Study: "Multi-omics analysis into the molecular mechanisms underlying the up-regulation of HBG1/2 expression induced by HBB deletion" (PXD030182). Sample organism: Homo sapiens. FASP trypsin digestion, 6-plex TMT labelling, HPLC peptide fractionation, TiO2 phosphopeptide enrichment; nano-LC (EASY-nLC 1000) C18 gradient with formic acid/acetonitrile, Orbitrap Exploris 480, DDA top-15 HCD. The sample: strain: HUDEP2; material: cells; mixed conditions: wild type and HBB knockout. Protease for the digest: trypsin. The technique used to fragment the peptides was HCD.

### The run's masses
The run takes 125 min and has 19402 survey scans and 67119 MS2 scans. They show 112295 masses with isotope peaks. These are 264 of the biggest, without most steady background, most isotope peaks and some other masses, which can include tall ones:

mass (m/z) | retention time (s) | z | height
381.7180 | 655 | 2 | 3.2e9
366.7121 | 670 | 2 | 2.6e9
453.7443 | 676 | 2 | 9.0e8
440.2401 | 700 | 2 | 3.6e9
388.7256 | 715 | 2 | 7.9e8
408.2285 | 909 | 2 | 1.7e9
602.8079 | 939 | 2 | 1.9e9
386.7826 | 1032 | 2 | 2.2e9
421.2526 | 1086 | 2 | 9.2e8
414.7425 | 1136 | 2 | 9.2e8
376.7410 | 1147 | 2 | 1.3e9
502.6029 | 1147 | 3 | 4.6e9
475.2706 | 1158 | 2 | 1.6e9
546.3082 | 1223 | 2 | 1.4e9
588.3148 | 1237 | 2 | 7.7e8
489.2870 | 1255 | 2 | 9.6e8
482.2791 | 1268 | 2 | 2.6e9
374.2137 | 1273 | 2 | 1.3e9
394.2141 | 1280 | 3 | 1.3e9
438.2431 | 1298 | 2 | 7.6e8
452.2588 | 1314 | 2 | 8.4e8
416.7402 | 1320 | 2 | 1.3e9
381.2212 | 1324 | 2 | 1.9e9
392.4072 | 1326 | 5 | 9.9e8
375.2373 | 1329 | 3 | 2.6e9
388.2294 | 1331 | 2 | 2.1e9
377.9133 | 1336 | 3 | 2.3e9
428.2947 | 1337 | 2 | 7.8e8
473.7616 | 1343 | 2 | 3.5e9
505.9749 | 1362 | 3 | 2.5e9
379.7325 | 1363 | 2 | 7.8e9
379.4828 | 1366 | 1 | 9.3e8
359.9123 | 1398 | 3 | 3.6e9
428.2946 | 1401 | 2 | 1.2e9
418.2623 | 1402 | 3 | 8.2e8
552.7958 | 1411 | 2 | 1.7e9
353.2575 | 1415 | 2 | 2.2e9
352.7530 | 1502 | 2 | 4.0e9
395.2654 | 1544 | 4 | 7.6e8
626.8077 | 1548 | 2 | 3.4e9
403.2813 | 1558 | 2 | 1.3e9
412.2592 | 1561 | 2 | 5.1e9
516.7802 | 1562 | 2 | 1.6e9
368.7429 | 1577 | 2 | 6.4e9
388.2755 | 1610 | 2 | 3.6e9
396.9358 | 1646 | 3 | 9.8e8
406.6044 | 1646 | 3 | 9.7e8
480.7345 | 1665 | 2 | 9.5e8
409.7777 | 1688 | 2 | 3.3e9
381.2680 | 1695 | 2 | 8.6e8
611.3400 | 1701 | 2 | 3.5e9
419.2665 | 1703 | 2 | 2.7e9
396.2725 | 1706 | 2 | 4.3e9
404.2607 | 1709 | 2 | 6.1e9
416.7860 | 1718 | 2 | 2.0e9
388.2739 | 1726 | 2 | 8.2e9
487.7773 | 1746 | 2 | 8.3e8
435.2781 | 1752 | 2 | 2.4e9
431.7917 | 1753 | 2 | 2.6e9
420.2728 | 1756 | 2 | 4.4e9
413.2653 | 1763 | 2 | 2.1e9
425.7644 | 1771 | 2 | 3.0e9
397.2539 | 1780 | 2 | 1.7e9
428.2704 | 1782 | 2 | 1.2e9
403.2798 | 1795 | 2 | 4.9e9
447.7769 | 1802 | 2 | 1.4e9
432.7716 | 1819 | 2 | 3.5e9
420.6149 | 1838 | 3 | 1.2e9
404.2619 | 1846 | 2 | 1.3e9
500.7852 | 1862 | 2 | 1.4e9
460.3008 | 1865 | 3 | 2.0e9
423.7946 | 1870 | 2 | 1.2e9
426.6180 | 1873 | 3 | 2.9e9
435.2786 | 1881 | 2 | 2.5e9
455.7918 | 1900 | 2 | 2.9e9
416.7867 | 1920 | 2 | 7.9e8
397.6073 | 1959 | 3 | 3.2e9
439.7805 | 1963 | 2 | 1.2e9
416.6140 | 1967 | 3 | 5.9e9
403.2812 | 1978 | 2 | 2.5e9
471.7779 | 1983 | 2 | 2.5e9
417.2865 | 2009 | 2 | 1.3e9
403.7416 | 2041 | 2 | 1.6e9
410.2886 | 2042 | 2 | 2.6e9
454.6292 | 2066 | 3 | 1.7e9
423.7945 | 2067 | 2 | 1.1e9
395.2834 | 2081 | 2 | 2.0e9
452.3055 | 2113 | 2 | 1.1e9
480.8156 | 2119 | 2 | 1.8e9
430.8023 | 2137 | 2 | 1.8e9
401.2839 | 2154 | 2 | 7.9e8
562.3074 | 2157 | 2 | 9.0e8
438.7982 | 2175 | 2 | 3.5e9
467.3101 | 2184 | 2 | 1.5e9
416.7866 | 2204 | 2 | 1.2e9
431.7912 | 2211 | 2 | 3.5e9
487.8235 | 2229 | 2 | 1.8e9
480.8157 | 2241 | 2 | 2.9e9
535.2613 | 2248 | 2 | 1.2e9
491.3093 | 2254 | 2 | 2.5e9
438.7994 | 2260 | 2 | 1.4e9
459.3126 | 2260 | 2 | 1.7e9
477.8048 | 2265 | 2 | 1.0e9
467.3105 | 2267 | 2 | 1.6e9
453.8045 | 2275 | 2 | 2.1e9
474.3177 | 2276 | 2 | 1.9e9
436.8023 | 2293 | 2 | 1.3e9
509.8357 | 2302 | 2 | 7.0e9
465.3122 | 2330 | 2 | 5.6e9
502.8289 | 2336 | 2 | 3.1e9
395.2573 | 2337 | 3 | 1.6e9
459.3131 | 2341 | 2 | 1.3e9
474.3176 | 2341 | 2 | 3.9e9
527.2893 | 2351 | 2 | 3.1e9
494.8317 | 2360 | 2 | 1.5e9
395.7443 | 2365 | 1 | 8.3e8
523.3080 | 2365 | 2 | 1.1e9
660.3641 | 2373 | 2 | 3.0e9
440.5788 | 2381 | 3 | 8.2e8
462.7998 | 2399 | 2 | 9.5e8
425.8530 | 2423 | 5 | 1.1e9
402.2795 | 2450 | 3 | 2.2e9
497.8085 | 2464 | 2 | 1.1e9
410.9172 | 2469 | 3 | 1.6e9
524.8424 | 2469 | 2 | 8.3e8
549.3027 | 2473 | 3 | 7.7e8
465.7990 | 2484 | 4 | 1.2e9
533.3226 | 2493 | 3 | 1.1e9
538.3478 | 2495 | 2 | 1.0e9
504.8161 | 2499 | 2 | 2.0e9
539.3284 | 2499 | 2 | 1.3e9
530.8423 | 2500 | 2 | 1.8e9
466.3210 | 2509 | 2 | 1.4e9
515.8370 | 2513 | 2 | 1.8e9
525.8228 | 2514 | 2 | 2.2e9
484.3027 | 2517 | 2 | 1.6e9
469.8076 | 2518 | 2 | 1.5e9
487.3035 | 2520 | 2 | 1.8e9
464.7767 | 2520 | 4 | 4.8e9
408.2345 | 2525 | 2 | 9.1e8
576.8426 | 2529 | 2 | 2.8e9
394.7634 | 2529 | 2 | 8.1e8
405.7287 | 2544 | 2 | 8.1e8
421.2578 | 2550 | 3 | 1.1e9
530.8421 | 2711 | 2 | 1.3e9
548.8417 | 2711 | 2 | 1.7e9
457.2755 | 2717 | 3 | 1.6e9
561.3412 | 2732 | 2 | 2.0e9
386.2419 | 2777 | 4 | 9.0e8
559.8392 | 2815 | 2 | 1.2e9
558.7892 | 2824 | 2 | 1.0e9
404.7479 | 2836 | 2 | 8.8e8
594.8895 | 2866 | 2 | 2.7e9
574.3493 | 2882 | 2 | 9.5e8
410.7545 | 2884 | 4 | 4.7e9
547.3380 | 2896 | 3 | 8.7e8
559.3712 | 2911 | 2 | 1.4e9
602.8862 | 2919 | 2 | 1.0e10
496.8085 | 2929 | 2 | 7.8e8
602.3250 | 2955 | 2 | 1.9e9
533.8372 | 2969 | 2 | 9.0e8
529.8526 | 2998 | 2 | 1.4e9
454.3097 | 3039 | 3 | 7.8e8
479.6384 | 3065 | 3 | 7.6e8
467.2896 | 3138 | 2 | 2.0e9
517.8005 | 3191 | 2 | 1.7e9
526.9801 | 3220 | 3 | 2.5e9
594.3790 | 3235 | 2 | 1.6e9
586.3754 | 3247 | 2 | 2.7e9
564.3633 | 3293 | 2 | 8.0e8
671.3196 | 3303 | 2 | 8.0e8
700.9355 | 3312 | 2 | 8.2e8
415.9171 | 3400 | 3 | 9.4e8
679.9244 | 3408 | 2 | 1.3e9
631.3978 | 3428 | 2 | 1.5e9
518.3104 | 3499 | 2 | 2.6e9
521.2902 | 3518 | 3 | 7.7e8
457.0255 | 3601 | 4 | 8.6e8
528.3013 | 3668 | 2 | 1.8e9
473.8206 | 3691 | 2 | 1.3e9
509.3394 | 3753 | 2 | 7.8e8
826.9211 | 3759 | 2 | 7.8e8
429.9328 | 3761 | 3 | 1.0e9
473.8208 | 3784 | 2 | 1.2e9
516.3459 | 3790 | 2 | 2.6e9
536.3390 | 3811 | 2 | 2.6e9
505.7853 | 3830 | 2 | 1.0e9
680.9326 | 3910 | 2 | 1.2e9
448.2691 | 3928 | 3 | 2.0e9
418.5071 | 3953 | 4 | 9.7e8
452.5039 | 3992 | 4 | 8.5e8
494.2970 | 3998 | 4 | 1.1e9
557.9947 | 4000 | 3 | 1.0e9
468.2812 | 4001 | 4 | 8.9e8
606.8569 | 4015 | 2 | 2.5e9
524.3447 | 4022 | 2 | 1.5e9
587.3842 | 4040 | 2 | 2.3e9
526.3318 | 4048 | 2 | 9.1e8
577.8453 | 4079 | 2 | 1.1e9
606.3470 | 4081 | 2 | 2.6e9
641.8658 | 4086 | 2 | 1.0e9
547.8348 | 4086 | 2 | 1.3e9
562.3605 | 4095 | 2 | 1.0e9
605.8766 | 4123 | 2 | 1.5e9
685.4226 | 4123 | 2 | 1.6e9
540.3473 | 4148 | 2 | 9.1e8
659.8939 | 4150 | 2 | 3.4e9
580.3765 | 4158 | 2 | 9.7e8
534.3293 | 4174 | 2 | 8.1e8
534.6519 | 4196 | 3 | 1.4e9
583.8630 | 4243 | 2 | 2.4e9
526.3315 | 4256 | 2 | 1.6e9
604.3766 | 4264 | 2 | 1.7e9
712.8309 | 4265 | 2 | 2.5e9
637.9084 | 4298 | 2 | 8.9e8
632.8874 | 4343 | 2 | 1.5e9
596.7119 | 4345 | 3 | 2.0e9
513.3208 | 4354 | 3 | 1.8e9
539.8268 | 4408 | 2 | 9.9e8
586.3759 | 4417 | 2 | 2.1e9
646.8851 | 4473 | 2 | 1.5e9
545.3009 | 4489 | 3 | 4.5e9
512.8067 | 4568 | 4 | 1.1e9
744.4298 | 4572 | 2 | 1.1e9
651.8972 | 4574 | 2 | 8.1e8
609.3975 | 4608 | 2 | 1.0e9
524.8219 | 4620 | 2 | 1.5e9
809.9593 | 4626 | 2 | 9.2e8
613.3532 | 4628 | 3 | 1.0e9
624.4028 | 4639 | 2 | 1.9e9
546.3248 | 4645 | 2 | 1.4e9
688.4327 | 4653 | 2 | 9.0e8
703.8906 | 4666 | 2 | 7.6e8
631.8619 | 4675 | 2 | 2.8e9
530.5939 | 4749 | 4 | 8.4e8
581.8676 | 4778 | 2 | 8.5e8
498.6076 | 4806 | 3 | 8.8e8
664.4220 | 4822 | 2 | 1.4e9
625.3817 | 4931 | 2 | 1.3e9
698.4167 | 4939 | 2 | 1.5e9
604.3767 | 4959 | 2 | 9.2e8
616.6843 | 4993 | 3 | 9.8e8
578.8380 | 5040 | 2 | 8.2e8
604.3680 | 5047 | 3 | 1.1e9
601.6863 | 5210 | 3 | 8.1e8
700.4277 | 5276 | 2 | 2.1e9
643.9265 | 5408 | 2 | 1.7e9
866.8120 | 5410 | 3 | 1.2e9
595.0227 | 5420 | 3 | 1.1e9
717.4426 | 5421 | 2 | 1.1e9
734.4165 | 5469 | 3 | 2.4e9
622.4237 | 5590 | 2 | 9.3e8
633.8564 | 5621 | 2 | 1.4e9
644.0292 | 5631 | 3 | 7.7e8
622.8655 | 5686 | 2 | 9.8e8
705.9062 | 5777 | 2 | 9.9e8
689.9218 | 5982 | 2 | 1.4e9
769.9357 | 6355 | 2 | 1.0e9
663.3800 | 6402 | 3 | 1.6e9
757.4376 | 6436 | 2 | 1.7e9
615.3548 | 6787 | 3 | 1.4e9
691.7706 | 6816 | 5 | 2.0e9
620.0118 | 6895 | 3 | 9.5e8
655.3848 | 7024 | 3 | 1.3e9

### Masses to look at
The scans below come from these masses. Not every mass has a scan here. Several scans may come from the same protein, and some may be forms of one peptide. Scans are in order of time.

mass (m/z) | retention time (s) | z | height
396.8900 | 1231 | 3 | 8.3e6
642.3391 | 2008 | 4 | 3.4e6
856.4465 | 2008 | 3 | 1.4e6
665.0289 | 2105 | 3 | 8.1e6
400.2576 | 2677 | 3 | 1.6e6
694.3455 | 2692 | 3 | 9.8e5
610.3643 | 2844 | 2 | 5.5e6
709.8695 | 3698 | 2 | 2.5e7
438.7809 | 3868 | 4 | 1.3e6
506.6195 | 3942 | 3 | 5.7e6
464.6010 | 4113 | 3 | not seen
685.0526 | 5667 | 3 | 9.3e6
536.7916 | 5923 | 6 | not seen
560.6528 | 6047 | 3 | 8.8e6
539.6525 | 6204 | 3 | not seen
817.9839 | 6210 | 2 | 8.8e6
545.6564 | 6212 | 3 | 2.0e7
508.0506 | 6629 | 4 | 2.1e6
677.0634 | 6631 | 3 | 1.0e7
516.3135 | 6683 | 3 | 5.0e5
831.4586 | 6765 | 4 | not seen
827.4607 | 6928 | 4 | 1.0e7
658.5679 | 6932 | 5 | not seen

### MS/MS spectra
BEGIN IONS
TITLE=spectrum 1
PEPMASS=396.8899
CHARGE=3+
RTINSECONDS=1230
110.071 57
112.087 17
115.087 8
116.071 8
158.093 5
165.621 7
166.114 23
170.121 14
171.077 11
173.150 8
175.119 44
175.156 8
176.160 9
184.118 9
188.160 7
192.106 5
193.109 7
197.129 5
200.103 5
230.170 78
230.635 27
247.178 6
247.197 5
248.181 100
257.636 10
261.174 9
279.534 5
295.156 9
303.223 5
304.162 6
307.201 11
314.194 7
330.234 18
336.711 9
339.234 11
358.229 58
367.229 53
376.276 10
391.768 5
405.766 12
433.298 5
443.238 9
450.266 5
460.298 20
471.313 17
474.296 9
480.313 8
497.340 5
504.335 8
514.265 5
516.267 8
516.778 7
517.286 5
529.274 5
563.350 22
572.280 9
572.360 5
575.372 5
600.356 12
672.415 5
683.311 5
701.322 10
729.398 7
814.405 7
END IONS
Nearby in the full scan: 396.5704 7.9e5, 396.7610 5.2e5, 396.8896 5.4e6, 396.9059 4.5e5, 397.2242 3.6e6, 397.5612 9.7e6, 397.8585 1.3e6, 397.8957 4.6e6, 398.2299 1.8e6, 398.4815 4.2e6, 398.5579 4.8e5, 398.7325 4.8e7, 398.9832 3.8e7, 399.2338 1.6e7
Call: [+229.1629]-QLEEERR (99%)
Source protein: Trafficking protein particle complex subunit 9 (TRAPPC9, Q96Q05) (or a close relative)
Ions assigned: {"230.170": "whole tag", "358.229": "b1+", "175.119": "y1+", "230.635": "y3++", "166.114": "y2++", "330.234": "a1+", "112.087": "imm R-NH3", "471.313": "b2+", "600.356": "b3+", "701.322": "y5-NH3+", "295.156": "y4++", "443.238": "y3-NH3+", "572.280": "y4-NH3+", "314.194": "y2-NH3+", "729.398": "b4+", "814.405": "y6-NH3+", "158.093": "y1-NH3+", "572.360": "a3+"}

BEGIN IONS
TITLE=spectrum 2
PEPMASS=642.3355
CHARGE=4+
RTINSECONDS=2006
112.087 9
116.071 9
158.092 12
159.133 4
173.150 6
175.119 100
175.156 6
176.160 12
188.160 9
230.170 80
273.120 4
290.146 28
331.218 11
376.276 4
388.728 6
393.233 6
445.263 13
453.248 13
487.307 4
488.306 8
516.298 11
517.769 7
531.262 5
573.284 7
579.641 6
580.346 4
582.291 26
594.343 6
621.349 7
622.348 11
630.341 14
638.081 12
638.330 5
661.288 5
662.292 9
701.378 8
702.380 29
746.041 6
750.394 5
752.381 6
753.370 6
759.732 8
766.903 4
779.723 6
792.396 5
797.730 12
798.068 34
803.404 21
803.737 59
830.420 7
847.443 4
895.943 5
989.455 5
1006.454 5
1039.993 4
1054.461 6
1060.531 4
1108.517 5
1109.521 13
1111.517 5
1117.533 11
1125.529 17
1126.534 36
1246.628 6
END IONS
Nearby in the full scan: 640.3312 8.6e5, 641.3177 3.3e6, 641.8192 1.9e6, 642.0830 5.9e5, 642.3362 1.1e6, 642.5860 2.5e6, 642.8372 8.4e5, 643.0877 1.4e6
Call: [+229.1629]-TNANAEK[+229.1629]TDEEEK[+229.1629]EDR (99%)
Source protein: ATP-dependent RNA helicase DDX19B (DDX19B, Q9UMR2)
Ions assigned: {"175.119": "y1+", "230.170": "whole tag", "798.068": "b15+++", "702.380": "b9++", "290.146": "y2+", "582.291": "y7++", "630.341": "b4+", "453.248": "y5++", "445.263": "b2+", "158.092": "y1-NH3+", "638.081": "parent-NH3++++", "331.218": "b1+", "516.298": "b3+", "112.087": "imm R-NH3", "759.732": "b14+++", "488.306": "a3+", "701.378": "b5+", "517.769": "y6++", "830.420": "b6+", "573.284": "y7-H2O++", "579.641": "y10+++", "388.728": "y4++", "746.041": "y15+++", "594.343": "b7++", "895.943": "b12++", "638.330": "parent-NH3++++ iso1", "273.120": "y2-NH3+", "487.307": "int EK[+229.1629]", "766.903": "b10++"}

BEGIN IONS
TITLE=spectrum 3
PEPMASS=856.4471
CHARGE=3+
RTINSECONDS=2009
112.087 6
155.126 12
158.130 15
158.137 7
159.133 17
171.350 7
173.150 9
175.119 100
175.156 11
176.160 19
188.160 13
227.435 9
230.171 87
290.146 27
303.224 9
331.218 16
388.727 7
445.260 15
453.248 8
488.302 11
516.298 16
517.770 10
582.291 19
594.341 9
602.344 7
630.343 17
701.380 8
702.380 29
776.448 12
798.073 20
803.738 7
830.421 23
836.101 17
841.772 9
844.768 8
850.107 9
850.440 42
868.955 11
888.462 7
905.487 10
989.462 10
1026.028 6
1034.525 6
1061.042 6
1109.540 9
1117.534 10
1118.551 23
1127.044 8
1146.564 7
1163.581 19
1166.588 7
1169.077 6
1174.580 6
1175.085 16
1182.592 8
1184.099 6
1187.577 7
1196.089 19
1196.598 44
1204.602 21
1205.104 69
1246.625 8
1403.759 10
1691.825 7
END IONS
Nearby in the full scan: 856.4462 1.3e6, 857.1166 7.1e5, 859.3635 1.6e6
Call: [+229.1629]-TNANAEK[+229.1629]TDEEEK[+229.1629]EDR at M+1 (99%)
Source protein: ATP-dependent RNA helicase DDX19B (DDX19B, Q9UMR2)
Ions assigned: {"175.119": "y1+", "230.171": "whole tag", "1196.598": "b15++", "850.440": "parent-NH3+++", "702.380": "b9++", "290.146": "y2+", "830.421": "b6+", "1118.551": "y15++", "582.291": "y7++", "1163.581": "y7+", "630.343": "b4+", "516.298": "b3+", "331.218": "b1+", "445.260": "b2+", "776.448": "y4+", "868.955": "y10++", "488.302": "a3+", "905.487": "y5+", "517.770": "y6++", "1403.759": "b9+", "850.107": "parent-H2O+++", "1109.540": "y15-H2O++", "594.341": "b7++", "303.224": "a1+", "701.380": "b5+", "453.248": "y5++", "602.344": "a4+", "888.462": "y5-NH3+", "388.727": "y4++", "1034.525": "y6+", "112.087": "imm R-NH3", "1026.028": "y13++"}

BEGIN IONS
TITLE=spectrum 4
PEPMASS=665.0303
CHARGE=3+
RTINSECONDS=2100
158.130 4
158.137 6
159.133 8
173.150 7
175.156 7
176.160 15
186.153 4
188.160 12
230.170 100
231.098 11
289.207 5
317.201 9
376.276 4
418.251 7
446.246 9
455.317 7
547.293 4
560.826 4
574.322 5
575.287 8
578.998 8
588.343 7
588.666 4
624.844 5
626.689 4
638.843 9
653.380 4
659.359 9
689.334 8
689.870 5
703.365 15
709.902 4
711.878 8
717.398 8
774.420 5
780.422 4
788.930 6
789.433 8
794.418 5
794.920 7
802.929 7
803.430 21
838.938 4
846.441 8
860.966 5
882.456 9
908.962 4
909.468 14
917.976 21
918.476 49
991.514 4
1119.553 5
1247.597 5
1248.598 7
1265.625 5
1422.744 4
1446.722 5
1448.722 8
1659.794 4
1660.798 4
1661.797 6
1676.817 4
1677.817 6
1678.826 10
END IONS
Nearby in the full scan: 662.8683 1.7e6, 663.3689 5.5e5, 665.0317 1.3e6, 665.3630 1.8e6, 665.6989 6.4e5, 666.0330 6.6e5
Call: [+229.1629]-SEENTK[+229.1629]EEK[+229.1629]PD (99%)
Source protein: Putative protein FAM10A5 (ST13P5, Q8NFI4) (or a close relative)
Ions assigned: {"230.170": "whole tag", "703.365": "b8++", "231.098": "y2+", "659.359": "parent-NH3+++", "446.246": "b2+", "317.201": "b1+", "638.843": "b7++", "575.287": "b3+", "717.398": "y4+", "689.334": "b4+", "846.441": "y5+", "418.251": "a2+", "289.207": "a1+", "774.420": "y9++", "574.322": "b6++", "547.293": "a3+", "838.938": "y10++", "709.902": "y8++"}

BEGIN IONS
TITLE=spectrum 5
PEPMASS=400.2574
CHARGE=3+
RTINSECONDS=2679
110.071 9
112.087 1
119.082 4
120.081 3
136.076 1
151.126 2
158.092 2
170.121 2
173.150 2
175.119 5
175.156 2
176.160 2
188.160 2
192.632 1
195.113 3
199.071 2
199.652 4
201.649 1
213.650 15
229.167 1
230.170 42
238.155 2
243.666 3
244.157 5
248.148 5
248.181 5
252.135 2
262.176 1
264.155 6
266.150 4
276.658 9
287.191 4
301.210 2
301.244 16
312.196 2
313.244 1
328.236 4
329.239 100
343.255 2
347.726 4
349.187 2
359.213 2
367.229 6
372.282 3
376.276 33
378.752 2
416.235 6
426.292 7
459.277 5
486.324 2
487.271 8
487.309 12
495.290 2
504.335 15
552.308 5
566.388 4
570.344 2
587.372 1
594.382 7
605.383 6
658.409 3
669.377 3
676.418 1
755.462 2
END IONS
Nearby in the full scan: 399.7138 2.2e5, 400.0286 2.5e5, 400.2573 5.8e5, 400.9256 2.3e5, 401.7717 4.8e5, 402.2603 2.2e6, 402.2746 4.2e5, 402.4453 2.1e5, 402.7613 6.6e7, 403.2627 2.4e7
Call: [+229.1629]-VPPATQK[+229.1629] (99%)
Source protein: Putative protein FAM10A5 (ST13P5, Q8NFI4) (or a close relative)
Ions assigned: {"329.239": "b1+", "230.170": "whole tag", "376.276": "y1+", "301.244": "a1+", "504.335": "y2+", "487.309": "y2-NH3+", "594.382": "b4+", "426.292": "b2+", "605.383": "y3+", "244.157": "y2-NH3++", "566.388": "a4+", "266.150": "int PPA", "658.409": "y4-H2O+", "195.113": "int PP", "755.462": "y5-H2O+", "486.324": "y2-H2O+", "676.418": "y4+", "587.372": "y3-H2O+"}

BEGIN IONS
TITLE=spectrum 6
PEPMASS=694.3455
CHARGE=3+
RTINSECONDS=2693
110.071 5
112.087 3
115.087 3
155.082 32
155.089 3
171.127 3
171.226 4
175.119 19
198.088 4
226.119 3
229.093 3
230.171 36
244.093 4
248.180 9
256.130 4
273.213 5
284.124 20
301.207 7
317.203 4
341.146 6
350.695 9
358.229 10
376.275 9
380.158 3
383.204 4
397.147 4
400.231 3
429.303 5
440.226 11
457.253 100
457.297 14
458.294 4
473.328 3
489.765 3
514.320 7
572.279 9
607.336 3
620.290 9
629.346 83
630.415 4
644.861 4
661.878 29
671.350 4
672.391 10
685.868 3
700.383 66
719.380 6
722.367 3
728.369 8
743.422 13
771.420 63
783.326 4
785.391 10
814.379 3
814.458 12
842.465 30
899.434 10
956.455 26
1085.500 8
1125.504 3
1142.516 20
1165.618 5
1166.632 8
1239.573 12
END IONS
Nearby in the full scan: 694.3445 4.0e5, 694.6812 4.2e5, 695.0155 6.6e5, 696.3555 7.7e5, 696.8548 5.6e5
Call: [+229.1629]-AGVGDAAAPGEGGGGGVDGPQR (99%)
Source protein: Transmembrane anterior posterior transformation protein 1 homolog (TAPT1, Q6NXT6)
Ions assigned: {"457.253": "y4+", "629.346": "b5+", "700.383": "b6+", "771.420": "b7+", "230.171": "whole tag", "155.082": "int PG", "842.465": "b8+", "956.455": "y11+", "284.124": "int PGE", "1142.516": "y13+", "175.119": "y1+", "457.297": "b3+", "743.422": "a7+", "1239.573": "y14+", "814.458": "a8+", "440.226": "y4-NH3+", "899.434": "y10+", "785.391": "y8+", "672.391": "a6+", "358.229": "b2+", "620.290": "y14++", "572.279": "y5+", "728.369": "y7+", "1085.500": "y12+", "514.320": "b4+", "301.207": "b1+", "341.146": "int PGEG", "273.213": "a1+", "429.303": "a3+", "244.093": "int GDA", "671.350": "y6+", "383.204": "y3-NH3+", "226.119": "int PQ", "400.231": "y3+", "229.093": "int GGGG", "112.087": "imm R-NH3"}

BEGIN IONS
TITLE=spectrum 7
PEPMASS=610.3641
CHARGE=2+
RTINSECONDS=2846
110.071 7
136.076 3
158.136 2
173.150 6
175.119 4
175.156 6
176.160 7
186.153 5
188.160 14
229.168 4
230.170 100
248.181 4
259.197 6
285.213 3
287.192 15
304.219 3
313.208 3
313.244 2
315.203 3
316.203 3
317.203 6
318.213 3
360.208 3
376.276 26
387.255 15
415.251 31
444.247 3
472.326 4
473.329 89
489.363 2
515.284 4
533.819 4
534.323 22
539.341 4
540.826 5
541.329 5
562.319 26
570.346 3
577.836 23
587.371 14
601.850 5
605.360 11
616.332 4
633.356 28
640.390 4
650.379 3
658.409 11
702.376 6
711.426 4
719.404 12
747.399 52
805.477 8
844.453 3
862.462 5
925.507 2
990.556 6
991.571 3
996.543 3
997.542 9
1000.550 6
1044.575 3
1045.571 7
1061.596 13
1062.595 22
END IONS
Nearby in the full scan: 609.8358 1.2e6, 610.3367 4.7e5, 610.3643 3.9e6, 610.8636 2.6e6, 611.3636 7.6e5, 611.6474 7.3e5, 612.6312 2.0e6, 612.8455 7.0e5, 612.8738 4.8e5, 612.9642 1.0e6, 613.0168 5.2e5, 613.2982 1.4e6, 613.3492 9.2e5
Call: [+229.1629]-GQFANPK[+229.1629] (99%)
Source protein: Trafficking protein particle complex subunit 9 (TRAPPC9, Q96Q05)
Ions assigned: {"230.170": "whole tag", "473.329": "y2+", "747.399": "b5+", "415.251": "b2+", "633.356": "b4+", "562.319": "b3+", "376.276": "y1+", "534.323": "a3+", "287.192": "b1+", "387.255": "a2+", "587.371": "y3+", "719.404": "a5+", "605.360": "a4+", "658.409": "y4+", "805.477": "y5+", "259.197": "a1+", "601.850": "parent-NH3++", "616.332": "b4-NH3+", "570.346": "y3-NH3+", "844.453": "b6+"}

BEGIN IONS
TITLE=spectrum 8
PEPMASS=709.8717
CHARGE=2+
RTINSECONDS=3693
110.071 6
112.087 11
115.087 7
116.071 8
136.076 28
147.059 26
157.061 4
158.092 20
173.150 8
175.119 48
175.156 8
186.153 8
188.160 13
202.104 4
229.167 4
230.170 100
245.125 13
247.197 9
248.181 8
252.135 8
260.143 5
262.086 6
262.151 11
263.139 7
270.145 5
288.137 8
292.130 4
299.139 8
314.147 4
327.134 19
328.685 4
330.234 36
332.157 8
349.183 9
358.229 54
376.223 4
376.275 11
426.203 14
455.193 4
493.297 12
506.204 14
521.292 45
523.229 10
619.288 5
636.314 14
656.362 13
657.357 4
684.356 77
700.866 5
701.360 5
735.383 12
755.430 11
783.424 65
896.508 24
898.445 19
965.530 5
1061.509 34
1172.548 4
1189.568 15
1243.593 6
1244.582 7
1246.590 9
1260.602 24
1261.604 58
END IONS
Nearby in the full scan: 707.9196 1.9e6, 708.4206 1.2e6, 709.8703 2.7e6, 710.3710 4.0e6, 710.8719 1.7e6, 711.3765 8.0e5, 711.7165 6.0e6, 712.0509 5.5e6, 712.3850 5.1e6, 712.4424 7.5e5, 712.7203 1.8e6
Call: [+229.1629]-QYYVLC[+71.0371]SSR (90%)
Source protein: ATP-dependent RNA helicase DDX19B (DDX19B, Q9UMR2) (or a close relative)
Ions assigned: {"230.170": "whole tag", "684.356": "b3+", "783.424": "b4+", "358.229": "b1+", "175.119": "y1+", "521.292": "b2+", "330.234": "a1+", "1061.509": "y8+", "136.076": "imm Y", "896.508": "b5+", "158.092": "y1-NH3+", "898.445": "y7+", "327.134": "int YY", "506.204": "y4-NH3+", "636.314": "y5+", "426.203": "int YYV", "245.125": "y2-NH3+", "656.362": "a3+", "735.383": "y6+", "493.297": "a2+", "112.087": "imm R-NH3", "262.151": "y2+", "755.430": "a4+", "523.229": "y4+", "349.183": "y3+", "288.137": "int LC[+71.0371]", "299.139": "int YY-CO", "332.157": "y3-NH3+", "263.139": "int YV", "262.086": "int C[+71.0371]S", "619.288": "y5-NH3+", "701.360": "parent-NH3++", "700.866": "parent-H2O++", "260.143": "int LC[+71.0371]-CO", "376.223": "int YVL"}

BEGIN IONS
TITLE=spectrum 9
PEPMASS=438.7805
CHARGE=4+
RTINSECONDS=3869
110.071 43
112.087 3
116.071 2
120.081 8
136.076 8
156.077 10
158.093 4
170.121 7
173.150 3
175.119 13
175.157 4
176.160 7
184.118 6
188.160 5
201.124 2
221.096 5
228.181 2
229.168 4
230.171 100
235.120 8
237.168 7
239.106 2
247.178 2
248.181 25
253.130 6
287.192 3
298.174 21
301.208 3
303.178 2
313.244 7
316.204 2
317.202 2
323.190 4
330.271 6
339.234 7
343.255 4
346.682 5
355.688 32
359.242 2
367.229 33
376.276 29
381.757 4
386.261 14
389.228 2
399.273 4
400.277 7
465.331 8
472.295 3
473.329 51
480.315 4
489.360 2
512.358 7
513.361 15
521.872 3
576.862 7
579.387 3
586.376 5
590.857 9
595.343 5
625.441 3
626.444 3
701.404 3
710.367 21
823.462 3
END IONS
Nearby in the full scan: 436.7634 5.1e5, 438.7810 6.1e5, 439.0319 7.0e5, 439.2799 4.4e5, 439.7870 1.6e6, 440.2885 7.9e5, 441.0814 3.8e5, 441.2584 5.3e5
Call: [+229.1629]-HLIK[+229.1629]AEEPK[+229.1629] (90%)
Source protein: Large ribosomal subunit protein mL48 (MRPL48, Q96GC5)
Ions assigned: {"230.171": "whole tag", "473.329": "y2+", "110.071": "imm H", "367.229": "b1+", "376.276": "y1+", "339.234": "a1+", "237.168": "y2++", "184.118": "b1++", "480.315": "b2+"}

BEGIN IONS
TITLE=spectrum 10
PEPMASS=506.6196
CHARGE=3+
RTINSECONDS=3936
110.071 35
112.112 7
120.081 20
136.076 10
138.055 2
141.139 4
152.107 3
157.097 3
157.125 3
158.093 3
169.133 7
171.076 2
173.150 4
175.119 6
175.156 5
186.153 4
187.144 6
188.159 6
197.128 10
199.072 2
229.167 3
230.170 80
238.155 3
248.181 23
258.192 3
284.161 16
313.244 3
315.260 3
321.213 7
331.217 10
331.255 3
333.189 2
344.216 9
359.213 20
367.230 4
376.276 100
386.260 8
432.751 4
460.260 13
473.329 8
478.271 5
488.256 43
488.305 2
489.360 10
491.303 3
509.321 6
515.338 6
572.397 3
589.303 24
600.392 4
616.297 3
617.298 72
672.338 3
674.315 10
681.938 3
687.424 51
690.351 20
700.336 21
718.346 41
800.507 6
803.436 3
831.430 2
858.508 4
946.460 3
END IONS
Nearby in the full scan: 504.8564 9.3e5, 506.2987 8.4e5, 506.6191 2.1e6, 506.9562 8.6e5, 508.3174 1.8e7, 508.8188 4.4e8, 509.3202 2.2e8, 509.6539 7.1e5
Call: [+229.1629]-EEETLDT[-18.0106]IK[+229.1629] (85%)
Source protein: ATP-dependent RNA helicase DDX19B (DDX19B, Q9UMR2) (or a close relative)
Ions assigned: {"376.276": "y1+", "230.170": "whole tag", "617.298": "b3+", "687.424": "y4+", "488.256": "b2+", "718.346": "b4+", "589.303": "a3+", "700.336": "b4-H2O+", "359.213": "b1+", "690.351": "a4+", "460.260": "a2+", "489.360": "y2+", "197.128": "int T[-18.0106]I", "331.217": "a1+", "344.216": "y4++", "169.133": "int T[-18.0106]I-CO", "800.507": "y5+", "572.397": "y3+", "803.436": "a5+", "946.460": "b6+", "199.072": "int DT[-18.0106]", "171.076": "int DT[-18.0106]-CO", "831.430": "b5+"}

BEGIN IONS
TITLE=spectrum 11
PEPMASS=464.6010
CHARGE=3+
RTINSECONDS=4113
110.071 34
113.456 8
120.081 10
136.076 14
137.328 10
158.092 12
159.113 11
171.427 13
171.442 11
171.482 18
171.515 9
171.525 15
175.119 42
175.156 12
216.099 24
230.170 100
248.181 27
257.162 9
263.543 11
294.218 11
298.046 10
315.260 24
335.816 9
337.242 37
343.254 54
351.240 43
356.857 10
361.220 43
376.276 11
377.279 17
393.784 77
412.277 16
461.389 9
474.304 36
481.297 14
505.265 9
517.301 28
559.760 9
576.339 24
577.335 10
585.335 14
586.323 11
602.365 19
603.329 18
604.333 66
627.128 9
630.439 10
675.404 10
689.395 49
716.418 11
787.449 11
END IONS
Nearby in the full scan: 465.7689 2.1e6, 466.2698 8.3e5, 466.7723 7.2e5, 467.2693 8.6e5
Call: [+229.1629]-IC[+71.0371]SVSQISVR (90%)
Source protein: Trafficking protein particle complex subunit 9 (TRAPPC9, Q96Q05)
Ions assigned: {"230.170": "whole tag", "604.333": "b3+", "343.254": "b1+", "689.395": "y6+", "361.220": "y3+", "175.119": "y1+", "474.304": "y4+", "517.301": "b2+", "576.339": "a3+", "315.260": "a1+", "602.365": "y5+", "585.335": "y5-NH3+", "158.092": "y1-NH3+", "586.323": "b3-H2O+", "257.162": "y2-NH3+"}

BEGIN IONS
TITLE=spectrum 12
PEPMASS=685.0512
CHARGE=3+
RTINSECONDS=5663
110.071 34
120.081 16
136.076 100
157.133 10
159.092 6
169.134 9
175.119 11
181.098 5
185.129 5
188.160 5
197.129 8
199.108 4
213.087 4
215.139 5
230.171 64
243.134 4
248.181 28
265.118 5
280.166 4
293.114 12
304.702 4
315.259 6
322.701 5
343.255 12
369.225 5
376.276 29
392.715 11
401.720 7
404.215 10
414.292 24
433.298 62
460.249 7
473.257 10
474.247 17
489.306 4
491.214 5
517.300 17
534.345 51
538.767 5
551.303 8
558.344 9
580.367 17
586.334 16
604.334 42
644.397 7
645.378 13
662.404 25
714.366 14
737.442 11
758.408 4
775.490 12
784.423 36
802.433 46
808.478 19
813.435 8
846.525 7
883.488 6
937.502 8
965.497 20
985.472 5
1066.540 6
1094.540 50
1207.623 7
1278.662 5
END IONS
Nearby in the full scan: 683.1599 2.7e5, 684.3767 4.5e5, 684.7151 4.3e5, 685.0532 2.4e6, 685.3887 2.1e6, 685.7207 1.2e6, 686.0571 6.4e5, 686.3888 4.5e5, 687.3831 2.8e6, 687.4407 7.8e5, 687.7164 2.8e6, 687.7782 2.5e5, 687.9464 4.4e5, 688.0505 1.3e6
Call: [+229.1629]-C[+71.0371]LSPTYELALQTGK[+229.1629] (90%)
Source protein: ATP-dependent RNA helicase DDX19B (DDX19B, Q9UMR2) (or a close relative)
Ions assigned: {"136.076": "imm Y", "230.171": "whole tag", "433.298": "y2+", "534.345": "y3+", "1094.540": "b7+", "802.433": "b5+", "604.334": "b3+", "784.423": "b5-H2O+", "376.276": "y1+", "662.404": "y4+", "965.497": "b6+", "517.300": "b2+", "645.378": "y4-NH3+", "293.114": "int YE", "775.490": "y5+", "404.215": "b1+", "157.133": "int LA-CO", "937.502": "a6+", "1207.623": "b8+", "846.525": "y6+", "644.397": "y4-H2O+", "1066.540": "a7+", "322.701": "y4-H2O++", "185.129": "int LA", "181.098": "int PT-H2O", "491.214": "int PTYE", "215.139": "int EL-CO", "1278.662": "b9+", "265.118": "int TY", "243.134": "int EL", "199.108": "int PT", "489.306": "a2+"}

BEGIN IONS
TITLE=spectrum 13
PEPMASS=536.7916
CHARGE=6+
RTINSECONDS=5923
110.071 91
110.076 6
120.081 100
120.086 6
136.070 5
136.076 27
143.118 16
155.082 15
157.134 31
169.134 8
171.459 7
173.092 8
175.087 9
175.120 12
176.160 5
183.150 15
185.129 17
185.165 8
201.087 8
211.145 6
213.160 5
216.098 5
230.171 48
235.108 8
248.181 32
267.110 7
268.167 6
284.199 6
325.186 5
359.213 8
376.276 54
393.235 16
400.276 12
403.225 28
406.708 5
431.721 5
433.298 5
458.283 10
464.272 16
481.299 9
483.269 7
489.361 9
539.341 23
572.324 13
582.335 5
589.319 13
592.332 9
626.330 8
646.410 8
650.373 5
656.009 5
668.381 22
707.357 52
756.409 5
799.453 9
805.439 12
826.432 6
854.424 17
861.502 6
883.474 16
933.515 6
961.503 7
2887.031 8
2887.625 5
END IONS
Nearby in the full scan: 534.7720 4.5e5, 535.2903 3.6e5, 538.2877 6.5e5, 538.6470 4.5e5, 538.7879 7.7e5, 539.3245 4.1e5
Call: [+229.1629]-YAQDFLVAIAEPVC[+71.0371]RPTHVHEYK[+229.1629] (90%)
Source protein: General transcription and DNA repair factor IIH helicase/translocase subunit XPB (ERCC3, P19447)
Ions assigned: {"120.081": "imm F", "110.071": "imm H", "376.276": "y1+", "707.357": "b4+", "230.171": "whole tag", "157.134": "int AI-CO", "403.225": "y4++", "136.076": "imm Y", "539.341": "y2+", "668.381": "y3+", "854.424": "b5+", "185.129": "int AI", "883.474": "y12++", "464.272": "b2+", "393.235": "b1+", "589.319": "y12+++", "805.439": "y4+", "592.332": "b3+", "201.087": "int AE", "185.165": "int LV-CO", "173.092": "int AE-CO", "267.110": "int HE", "826.432": "y11-NH3++", "284.199": "int LVA", "213.160": "int LV", "656.009": "y14+++", "650.373": "y3-H2O+"}

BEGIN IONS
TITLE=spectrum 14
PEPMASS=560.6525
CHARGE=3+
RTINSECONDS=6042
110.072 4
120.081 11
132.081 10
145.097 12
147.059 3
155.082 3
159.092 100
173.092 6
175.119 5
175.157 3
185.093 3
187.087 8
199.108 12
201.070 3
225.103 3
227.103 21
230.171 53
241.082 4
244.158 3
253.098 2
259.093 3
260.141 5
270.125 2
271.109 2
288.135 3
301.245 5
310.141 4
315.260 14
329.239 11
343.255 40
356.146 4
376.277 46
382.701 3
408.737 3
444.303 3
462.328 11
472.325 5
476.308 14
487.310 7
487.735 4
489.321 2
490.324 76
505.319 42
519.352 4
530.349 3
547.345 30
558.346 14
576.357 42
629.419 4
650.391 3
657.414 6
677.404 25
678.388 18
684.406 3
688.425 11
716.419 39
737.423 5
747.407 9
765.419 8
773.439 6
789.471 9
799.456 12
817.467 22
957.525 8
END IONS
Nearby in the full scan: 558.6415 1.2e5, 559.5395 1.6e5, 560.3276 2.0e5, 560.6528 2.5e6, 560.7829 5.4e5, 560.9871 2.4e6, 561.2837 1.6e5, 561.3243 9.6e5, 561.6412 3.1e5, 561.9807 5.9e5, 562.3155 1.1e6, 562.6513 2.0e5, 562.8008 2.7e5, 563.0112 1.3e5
Call: [+229.1629]-LFPETWTAEK[+229.1629] (99%)
Source protein: NADH dehydrogenase [ubiquinone] 1 alpha subcomplex assembly factor 4 (NDUFAF4, Q9P032)
Ions assigned: {"159.092": "imm W", "490.324": "b2+", "230.171": "whole tag", "376.277": "y1+", "576.357": "y3+", "505.319": "y2+", "343.255": "b1+", "716.419": "b4+", "677.404": "y4+", "817.467": "b5+", "227.103": "int PE", "315.260": "a1+", "558.346": "y3-H2O+", "199.108": "int PE-CO", "145.097": "int TA-CO", "799.456": "b5-H2O+", "688.425": "a4+", "462.328": "a2+", "120.081": "imm F", "789.471": "a5+", "487.310": "y2-H2O+", "173.092": "int TA", "260.141": "int TW-CO", "244.158": "y2-H2O++", "155.082": "int TA-H2O", "288.135": "int TW", "270.125": "int TW-H2O"}

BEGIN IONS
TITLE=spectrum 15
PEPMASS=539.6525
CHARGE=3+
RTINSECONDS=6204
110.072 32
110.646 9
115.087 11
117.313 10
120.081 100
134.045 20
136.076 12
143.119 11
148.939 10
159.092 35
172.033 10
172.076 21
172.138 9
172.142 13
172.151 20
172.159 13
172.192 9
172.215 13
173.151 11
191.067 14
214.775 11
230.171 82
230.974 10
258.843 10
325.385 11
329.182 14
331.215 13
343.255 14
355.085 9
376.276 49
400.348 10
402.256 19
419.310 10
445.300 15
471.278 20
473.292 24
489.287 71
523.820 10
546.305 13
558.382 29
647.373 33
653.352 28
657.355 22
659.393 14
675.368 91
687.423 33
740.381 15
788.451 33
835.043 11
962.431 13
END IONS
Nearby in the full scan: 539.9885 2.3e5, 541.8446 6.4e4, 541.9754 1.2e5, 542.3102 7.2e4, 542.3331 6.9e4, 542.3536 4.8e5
Call: [+229.1629]-TASWLAAELS[-18.0106]K[+229.1629] (90%)
Source protein: ATP-dependent RNA helicase DDX19B (DDX19B, Q9UMR2) (or a close relative)
Ions assigned: {"675.368": "b4+", "230.171": "whole tag", "489.287": "b3+", "376.276": "y1+", "159.092": "imm W", "647.373": "a4+", "687.423": "y4+", "788.451": "b5+", "558.382": "y3+", "657.355": "b4-H2O+", "471.278": "b3-H2O+", "402.256": "b2+", "445.300": "y2+", "331.215": "b1+"}

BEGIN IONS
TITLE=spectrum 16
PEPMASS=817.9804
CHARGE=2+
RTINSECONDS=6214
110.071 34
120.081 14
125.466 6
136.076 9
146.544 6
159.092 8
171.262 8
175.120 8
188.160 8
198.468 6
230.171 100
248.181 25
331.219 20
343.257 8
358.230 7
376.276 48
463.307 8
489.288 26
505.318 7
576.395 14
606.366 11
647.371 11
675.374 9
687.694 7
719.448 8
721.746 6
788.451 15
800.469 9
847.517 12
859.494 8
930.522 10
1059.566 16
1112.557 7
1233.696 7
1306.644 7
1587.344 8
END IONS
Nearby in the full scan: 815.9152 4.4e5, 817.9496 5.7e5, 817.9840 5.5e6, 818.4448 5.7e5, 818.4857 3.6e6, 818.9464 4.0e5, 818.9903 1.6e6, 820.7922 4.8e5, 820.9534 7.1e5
Relative to scan 15, this peptide measures about 18.01 Da heavier. The peaks in common include that scan's b1+, b3+, b4+, b5+ and y1+. Moved by the same mass: scan 15's y2+ to 463.307, y3+ to 576.395.
Call: [+229.1629]-TASWLAAELSK[+229.1629] (99%)
Source protein: ATP-dependent RNA helicase DDX19B (DDX19B, Q9UMR2) (or a close relative)
Ions assigned: {"230.171": "whole tag", "376.276": "y1+", "489.288": "b3+", "331.219": "b1+", "1059.566": "b8+", "788.451": "b5+", "576.395": "y3+", "847.517": "y6+", "647.371": "a4+", "930.522": "b7+", "675.374": "b4+", "159.092": "imm W", "859.494": "b6+", "463.307": "y2+", "1233.696": "y9+"}

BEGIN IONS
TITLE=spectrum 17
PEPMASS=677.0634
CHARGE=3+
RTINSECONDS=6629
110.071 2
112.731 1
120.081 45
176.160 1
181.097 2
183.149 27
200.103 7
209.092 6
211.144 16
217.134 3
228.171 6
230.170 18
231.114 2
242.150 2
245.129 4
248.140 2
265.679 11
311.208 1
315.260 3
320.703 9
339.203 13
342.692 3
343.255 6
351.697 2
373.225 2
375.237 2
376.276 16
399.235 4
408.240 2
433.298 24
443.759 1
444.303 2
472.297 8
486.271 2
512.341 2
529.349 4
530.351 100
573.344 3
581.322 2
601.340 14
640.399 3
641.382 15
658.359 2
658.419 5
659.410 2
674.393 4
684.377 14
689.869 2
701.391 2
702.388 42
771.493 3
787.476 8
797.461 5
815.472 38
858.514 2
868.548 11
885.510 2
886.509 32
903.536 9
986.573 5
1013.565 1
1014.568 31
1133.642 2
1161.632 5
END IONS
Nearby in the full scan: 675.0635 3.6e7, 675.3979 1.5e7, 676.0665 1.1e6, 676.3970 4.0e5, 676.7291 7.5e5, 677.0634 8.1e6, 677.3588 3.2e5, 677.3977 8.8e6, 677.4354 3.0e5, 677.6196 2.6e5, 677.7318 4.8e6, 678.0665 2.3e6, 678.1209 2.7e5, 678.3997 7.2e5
Call: [+229.1629]-LEETLAQFPLQPGK[+229.1629] (99%)
Source protein: Trafficking protein particle complex subunit 9 (TRAPPC9, Q96Q05)
Ions assigned: {"530.351": "y3+", "120.081": "imm F", "702.388": "b4+", "815.472": "b5+", "886.509": "b6+", "1014.568": "b7+", "183.149": "int PL-CO", "433.298": "y2+", "230.170": "whole tag", "211.144": "int PL", "376.276": "y1+", "641.382": "y4-NH3+", "601.340": "b3+", "684.377": "b4-H2O+", "339.203": "int PLQ", "265.679": "y3++", "868.548": "y6+", "472.297": "b2+", "787.476": "a5+", "200.103": "int AQ", "343.255": "b1+", "1161.632": "b8+", "986.573": "a7+", "797.461": "b5-H2O+", "674.393": "a4+", "245.129": "int FP", "640.399": "y4-H2O+", "771.493": "y5+", "217.134": "int FP-CO", "315.260": "a1+", "573.344": "a3+", "1133.642": "a8+", "858.514": "a6+", "242.150": "int LQ", "486.271": "int QFPL", "512.341": "y3-H2O+", "444.303": "a2+"}

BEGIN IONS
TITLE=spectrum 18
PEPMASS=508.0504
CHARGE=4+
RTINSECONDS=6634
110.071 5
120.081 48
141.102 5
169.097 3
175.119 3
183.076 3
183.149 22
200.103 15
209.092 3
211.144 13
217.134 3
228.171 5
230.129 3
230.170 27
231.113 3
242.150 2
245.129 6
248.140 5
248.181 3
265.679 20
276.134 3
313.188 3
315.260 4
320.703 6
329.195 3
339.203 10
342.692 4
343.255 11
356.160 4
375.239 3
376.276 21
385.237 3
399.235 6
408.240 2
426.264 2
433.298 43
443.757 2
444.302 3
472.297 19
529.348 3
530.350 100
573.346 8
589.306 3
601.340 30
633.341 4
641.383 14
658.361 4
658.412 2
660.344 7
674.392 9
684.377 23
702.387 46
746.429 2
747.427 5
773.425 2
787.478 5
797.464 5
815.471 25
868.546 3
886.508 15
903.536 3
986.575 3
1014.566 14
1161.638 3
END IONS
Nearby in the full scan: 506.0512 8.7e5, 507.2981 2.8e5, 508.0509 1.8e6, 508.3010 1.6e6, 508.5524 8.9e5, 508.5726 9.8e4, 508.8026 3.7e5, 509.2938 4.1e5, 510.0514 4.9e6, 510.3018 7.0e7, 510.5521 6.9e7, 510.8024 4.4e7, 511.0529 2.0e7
Same neutral mass as scan 17, at another charge and at about the same time. The peaks in common include that scan's b6+, b7+, b8+, y1+, y2+, y3+, y3++ and y6+.
Call: [+229.1629]-LEETLAQFPLQPGK[+229.1629] (99%)
Source protein: Trafficking protein particle complex subunit 9 (TRAPPC9, Q96Q05)
Ions assigned: {"530.350": "y3+", "120.081": "imm F", "702.387": "b4+", "433.298": "y2+", "601.340": "b3+", "230.170": "whole tag", "815.471": "b5+", "684.377": "b4-H2O+", "183.149": "int PL-CO", "376.276": "y1+", "265.679": "y3++", "472.297": "b2+", "200.103": "int AQ", "886.508": "b6+", "641.383": "y4-NH3+", "1014.566": "b7+", "211.144": "int PL", "343.255": "b1+", "339.203": "int PLQ", "674.392": "a4+", "573.346": "a3+", "245.129": "int FP", "797.464": "b5-H2O+", "787.478": "a5+", "248.140": "int QF-CO", "315.260": "a1+", "217.134": "int FP-CO", "444.302": "a2+", "1161.638": "b8+", "313.188": "int LAQ", "868.546": "y6+", "276.134": "int QF", "986.575": "a7+", "242.150": "int LQ", "658.412": "y4+", "426.264": "y6-NH3++"}

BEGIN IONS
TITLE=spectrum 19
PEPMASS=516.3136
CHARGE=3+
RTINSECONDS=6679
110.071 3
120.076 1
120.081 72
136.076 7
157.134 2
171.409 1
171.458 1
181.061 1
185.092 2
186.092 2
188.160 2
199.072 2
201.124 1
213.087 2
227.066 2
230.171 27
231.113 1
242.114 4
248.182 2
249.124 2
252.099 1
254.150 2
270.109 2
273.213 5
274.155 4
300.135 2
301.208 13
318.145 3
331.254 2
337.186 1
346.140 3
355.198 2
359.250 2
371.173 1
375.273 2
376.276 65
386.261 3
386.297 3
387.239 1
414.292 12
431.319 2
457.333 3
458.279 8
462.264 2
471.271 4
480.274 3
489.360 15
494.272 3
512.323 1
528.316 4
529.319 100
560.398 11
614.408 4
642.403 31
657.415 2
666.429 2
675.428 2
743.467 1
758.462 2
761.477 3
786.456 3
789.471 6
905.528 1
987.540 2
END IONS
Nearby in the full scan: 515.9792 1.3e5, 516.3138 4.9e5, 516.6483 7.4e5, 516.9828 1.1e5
Call: [+229.1629]-AIDLFT[-18.0106]DAIK[+229.1629] (75%); else [+229.1629]-AIDLFTD[-18.0106]AIK[+229.1629] (15%)
The doubt is over which residue is modified.
Source protein: Putative protein FAM10A5 (ST13P5, Q8NFI4) (or a close relative)
Ions assigned, assuming the first: {"529.319": "b3+", "120.081": "imm F", "376.276": "y1+", "642.403": "b4+", "230.171": "whole tag", "489.360": "y2+", "301.208": "b1+", "414.292": "b2+", "560.398": "y3+", "789.471": "b5+", "273.213": "a1+", "614.408": "a4+", "761.477": "a5+", "386.297": "a2+", "346.140": "int FT[-18.0106]D", "359.250": "y1-NH3+", "199.072": "int T[-18.0106]D", "987.540": "b7+", "657.415": "y4-H2O+", "758.462": "y5+", "675.428": "y4+", "270.109": "int T[-18.0106]DA", "252.099": "int T[-18.0106]DA-H2O", "181.061": "int T[-18.0106]D-H2O", "905.528": "y6+", "231.113": "int FT[-18.0106]"}

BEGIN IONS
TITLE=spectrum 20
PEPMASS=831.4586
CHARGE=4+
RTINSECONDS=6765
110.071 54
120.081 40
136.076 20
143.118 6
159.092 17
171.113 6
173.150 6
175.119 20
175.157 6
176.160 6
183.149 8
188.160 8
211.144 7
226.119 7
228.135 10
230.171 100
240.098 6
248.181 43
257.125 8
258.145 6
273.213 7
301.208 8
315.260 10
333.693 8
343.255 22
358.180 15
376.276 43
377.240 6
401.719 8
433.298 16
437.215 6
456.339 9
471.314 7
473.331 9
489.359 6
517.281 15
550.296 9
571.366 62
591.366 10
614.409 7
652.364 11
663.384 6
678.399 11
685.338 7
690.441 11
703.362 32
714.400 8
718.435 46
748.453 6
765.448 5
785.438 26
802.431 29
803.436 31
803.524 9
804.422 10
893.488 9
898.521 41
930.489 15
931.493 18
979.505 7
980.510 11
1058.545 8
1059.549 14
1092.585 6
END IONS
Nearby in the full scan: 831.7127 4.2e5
Call: [+229.1629]-IQENALPLM[+15.9949]LAEPPQNLIAQSQSGTGK[+229.1629] (90%)
Source protein: ATP-dependent RNA helicase DDX19B (DDX19B, Q9UMR2)
Ions assigned: {"230.171": "whole tag", "376.276": "y1+", "898.521": "b6+", "785.438": "b5+", "343.255": "b1+", "433.298": "y2+", "358.180": "int PLM[+15.9949]", "678.399": "y5+", "315.260": "a1+", "591.366": "y4+", "550.296": "int PPQNL", "893.488": "y7+", "714.400": "b4+", "471.314": "b2+", "437.215": "int PPQN", "1092.585": "y9+", "663.384": "int PPQNLI"}

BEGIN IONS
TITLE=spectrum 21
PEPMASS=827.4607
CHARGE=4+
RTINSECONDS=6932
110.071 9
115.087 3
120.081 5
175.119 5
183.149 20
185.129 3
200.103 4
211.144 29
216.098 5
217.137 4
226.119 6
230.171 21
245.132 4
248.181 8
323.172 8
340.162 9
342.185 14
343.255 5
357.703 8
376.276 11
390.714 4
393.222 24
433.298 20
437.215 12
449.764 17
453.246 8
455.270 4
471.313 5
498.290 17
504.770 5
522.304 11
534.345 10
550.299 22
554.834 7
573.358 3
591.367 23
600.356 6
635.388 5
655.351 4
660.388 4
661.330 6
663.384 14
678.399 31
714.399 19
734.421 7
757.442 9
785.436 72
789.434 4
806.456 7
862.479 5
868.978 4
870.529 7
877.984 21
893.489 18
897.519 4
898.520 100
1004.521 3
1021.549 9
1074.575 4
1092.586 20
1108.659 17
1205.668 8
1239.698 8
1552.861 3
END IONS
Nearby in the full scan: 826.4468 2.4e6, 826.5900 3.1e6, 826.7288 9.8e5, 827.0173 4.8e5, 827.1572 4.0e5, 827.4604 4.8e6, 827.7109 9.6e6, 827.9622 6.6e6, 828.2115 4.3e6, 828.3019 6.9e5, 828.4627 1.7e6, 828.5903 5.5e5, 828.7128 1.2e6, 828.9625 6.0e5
Relative to scan 20, this peptide measures about 15.99 Da lighter. Recurring here: that scan's b5+, b6+, y1+, y2+, y4+, y5+, y7+ and y9+.
Call: [+229.1629]-IQENALPLMLAEPPQNLIAQSQSGTGK[+229.1629] (99%)
Source protein: ATP-dependent RNA helicase DDX19B (DDX19B, Q9UMR2)
Ions assigned: {"898.520": "b6+", "785.436": "b5+", "678.399": "y5+", "211.144": "int LP", "591.367": "y4+", "550.299": "int PPQNL", "230.171": "whole tag", "877.984": "y15++", "433.298": "y2+", "1092.586": "y9+", "183.149": "int LP-CO", "714.399": "b4+", "893.489": "y7+", "1108.659": "b8+", "342.185": "int PLM", "663.384": "int PPQNLI", "437.215": "int PPQN", "376.276": "y1+", "534.345": "y3+", "757.442": "a5+", "340.162": "int PQN", "1021.549": "y8+", "1205.668": "y10+", "1239.698": "b9+", "453.246": "int PQNL", "323.172": "int PPQ", "806.456": "y6+", "870.529": "a6+", "600.356": "b3+", "226.119": "int PQ", "343.255": "b1+", "216.098": "int QS", "471.313": "b2+", "868.978": "y15-H2O++", "217.137": "int LM-CO", "245.132": "int LM", "1074.575": "y9-H2O+", "789.434": "y6-NH3+", "200.103": "int AQ", "455.270": "int LPLM", "660.388": "y5-H2O+", "655.351": "int PLMLAE", "573.358": "y4-H2O+", "185.129": "int AL", "1552.861": "b12+", "1004.521": "y8-NH3+"}

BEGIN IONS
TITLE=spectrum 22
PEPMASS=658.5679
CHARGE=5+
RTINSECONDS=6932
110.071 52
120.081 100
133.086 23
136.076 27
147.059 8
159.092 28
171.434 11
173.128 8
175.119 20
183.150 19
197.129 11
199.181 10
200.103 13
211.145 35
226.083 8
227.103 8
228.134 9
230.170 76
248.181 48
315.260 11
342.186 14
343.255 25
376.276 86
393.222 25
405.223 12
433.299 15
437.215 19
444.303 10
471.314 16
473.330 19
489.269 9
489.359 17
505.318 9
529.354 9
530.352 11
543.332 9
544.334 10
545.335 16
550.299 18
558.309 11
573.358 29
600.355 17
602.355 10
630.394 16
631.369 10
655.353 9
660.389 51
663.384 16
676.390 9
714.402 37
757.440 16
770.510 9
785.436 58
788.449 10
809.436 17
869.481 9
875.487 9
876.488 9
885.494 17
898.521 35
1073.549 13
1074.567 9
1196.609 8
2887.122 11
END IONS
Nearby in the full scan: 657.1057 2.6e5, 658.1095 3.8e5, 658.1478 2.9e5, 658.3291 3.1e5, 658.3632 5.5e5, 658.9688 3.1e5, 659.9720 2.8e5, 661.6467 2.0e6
Compared with scan 21, the neutral mass is about 18.01 Da lighter. The peaks in common include scan 21's b1+, b2+, b3+, b4+, b5+, b6+, y1+ and y2+. Shifted by that mass: that scan's y4+ to 573.358, y5+ to 660.389, y6+ to 788.449, y7+ to 875.487, y9+ to 1074.567.
Call: [+229.1629]-IQENALPLMLAEPPQNLIAQSQSGT[-18.0106]GK[+229.1629] (85%)
Source protein: ATP-dependent RNA helicase DDX19B (DDX19B, Q9UMR2)
Ions assigned: {"376.276": "y1+", "230.170": "whole tag", "785.436": "b5+", "660.389": "y5+", "714.402": "b4+", "898.521": "b6+", "573.358": "y4+", "343.255": "b1+", "437.215": "int PPQN", "550.299": "int PPQNL", "600.355": "b3+", "757.440": "a5+", "471.314": "b2+", "663.384": "int PPQNLI", "433.299": "y2+", "342.186": "int PLM", "315.260": "a1+", "788.449": "y6+", "876.488": "y7+ iso1", "655.353": "int PLMLAE", "1074.567": "y9+", "875.487": "y7+"}

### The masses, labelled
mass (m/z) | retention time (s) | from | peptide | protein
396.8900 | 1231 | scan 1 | [+229.1629]-QLEEERR | TRAPPC9 (or a close relative)
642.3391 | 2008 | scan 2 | [+229.1629]-TNANAEK[+229.1629]TDEEEK[+229.1629]EDR | DDX19B
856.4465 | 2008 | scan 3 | [+229.1629]-TNANAEK[+229.1629]TDEEEK[+229.1629]EDR at M+1 | DDX19B
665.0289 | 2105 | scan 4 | [+229.1629]-SEENTK[+229.1629]EEK[+229.1629]PD | ST13P5 (or a close relative)
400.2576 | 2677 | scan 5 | [+229.1629]-VPPATQK[+229.1629] | ST13P5 (or a close relative)
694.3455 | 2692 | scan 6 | [+229.1629]-AGVGDAAAPGEGGGGGVDGPQR | TAPT1
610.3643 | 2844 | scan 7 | [+229.1629]-GQFANPK[+229.1629] | TRAPPC9
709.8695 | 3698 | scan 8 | [+229.1629]-QYYVLC[+71.0371]SSR | DDX19B (or a close relative)
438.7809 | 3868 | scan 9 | [+229.1629]-HLIK[+229.1629]AEEPK[+229.1629] | MRPL48
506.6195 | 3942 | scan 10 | [+229.1629]-EEETLDT[-18.0106]IK[+229.1629] | DDX19B (or a close relative)
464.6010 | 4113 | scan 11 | [+229.1629]-IC[+71.0371]SVSQISVR | TRAPPC9
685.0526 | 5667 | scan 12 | [+229.1629]-C[+71.0371]LSPTYELALQTGK[+229.1629] | DDX19B (or a close relative)
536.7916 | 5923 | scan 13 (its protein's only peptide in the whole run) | [+229.1629]-YAQDFLVAIAEPVC[+71.0371]RPTHVHEYK[+229.1629] | ERCC3 (rests on one peptide)
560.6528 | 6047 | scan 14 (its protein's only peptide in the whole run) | [+229.1629]-LFPETWTAEK[+229.1629] | NDUFAF4 (rests on one peptide)
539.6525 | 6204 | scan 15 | [+229.1629]-TASWLAAELS[-18.0106]K[+229.1629] | DDX19B (or a close relative)
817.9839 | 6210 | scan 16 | [+229.1629]-TASWLAAELSK[+229.1629] | DDX19B (or a close relative)
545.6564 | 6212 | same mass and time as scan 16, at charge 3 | [+229.1629]-TASWLAAELSK[+229.1629] | DDX19B (or a close relative)
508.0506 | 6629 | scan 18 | [+229.1629]-LEETLAQFPLQPGK[+229.1629] | TRAPPC9
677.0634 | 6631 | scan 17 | [+229.1629]-LEETLAQFPLQPGK[+229.1629] | TRAPPC9
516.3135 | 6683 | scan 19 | [+229.1629]-AIDLFT[-18.0106]DAIK[+229.1629] (site uncertain) | ST13P5 (or a close relative)
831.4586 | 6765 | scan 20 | [+229.1629]-IQENALPLM[+15.9949]LAEPPQNLIAQSQSGTGK[+229.1629] | DDX19B
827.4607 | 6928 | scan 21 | [+229.1629]-IQENALPLMLAEPPQNLIAQSQSGTGK[+229.1629] | DDX19B
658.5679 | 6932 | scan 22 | [+229.1629]-IQENALPLMLAEPPQNLIAQSQSGT[-18.0106]GK[+229.1629] | DDX19B

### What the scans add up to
- Scans 1, 7, 11, 17 and 18: 4 peptides of Trafficking protein particle complex subunit 9 (TRAPPC9, Q96Q05). These scans cover residues 38-47, 771-784 and 958-971 of its 1148 residues. 1 of the peptides could also come from a close relative.
- Scans 2, 3, 8, 10, 12, 15, 16, 20, 21 and 22: 6 peptides of ATP-dependent RNA helicase DDX19B (DDX19B, Q9UMR2). These scans cover residues 41-56, 118-144, 167-180, 300-317 and 345-355 of its 479 residues. 4 of the peptides could also come from a close relative.
- Scans 4, 5 and 19: 3 peptides of Putative protein FAM10A5 (ST13P5, Q8NFI4). These scans cover residues 42-48, 51-61 and 133-142 of its 369 residues. Each could also come from a close relative.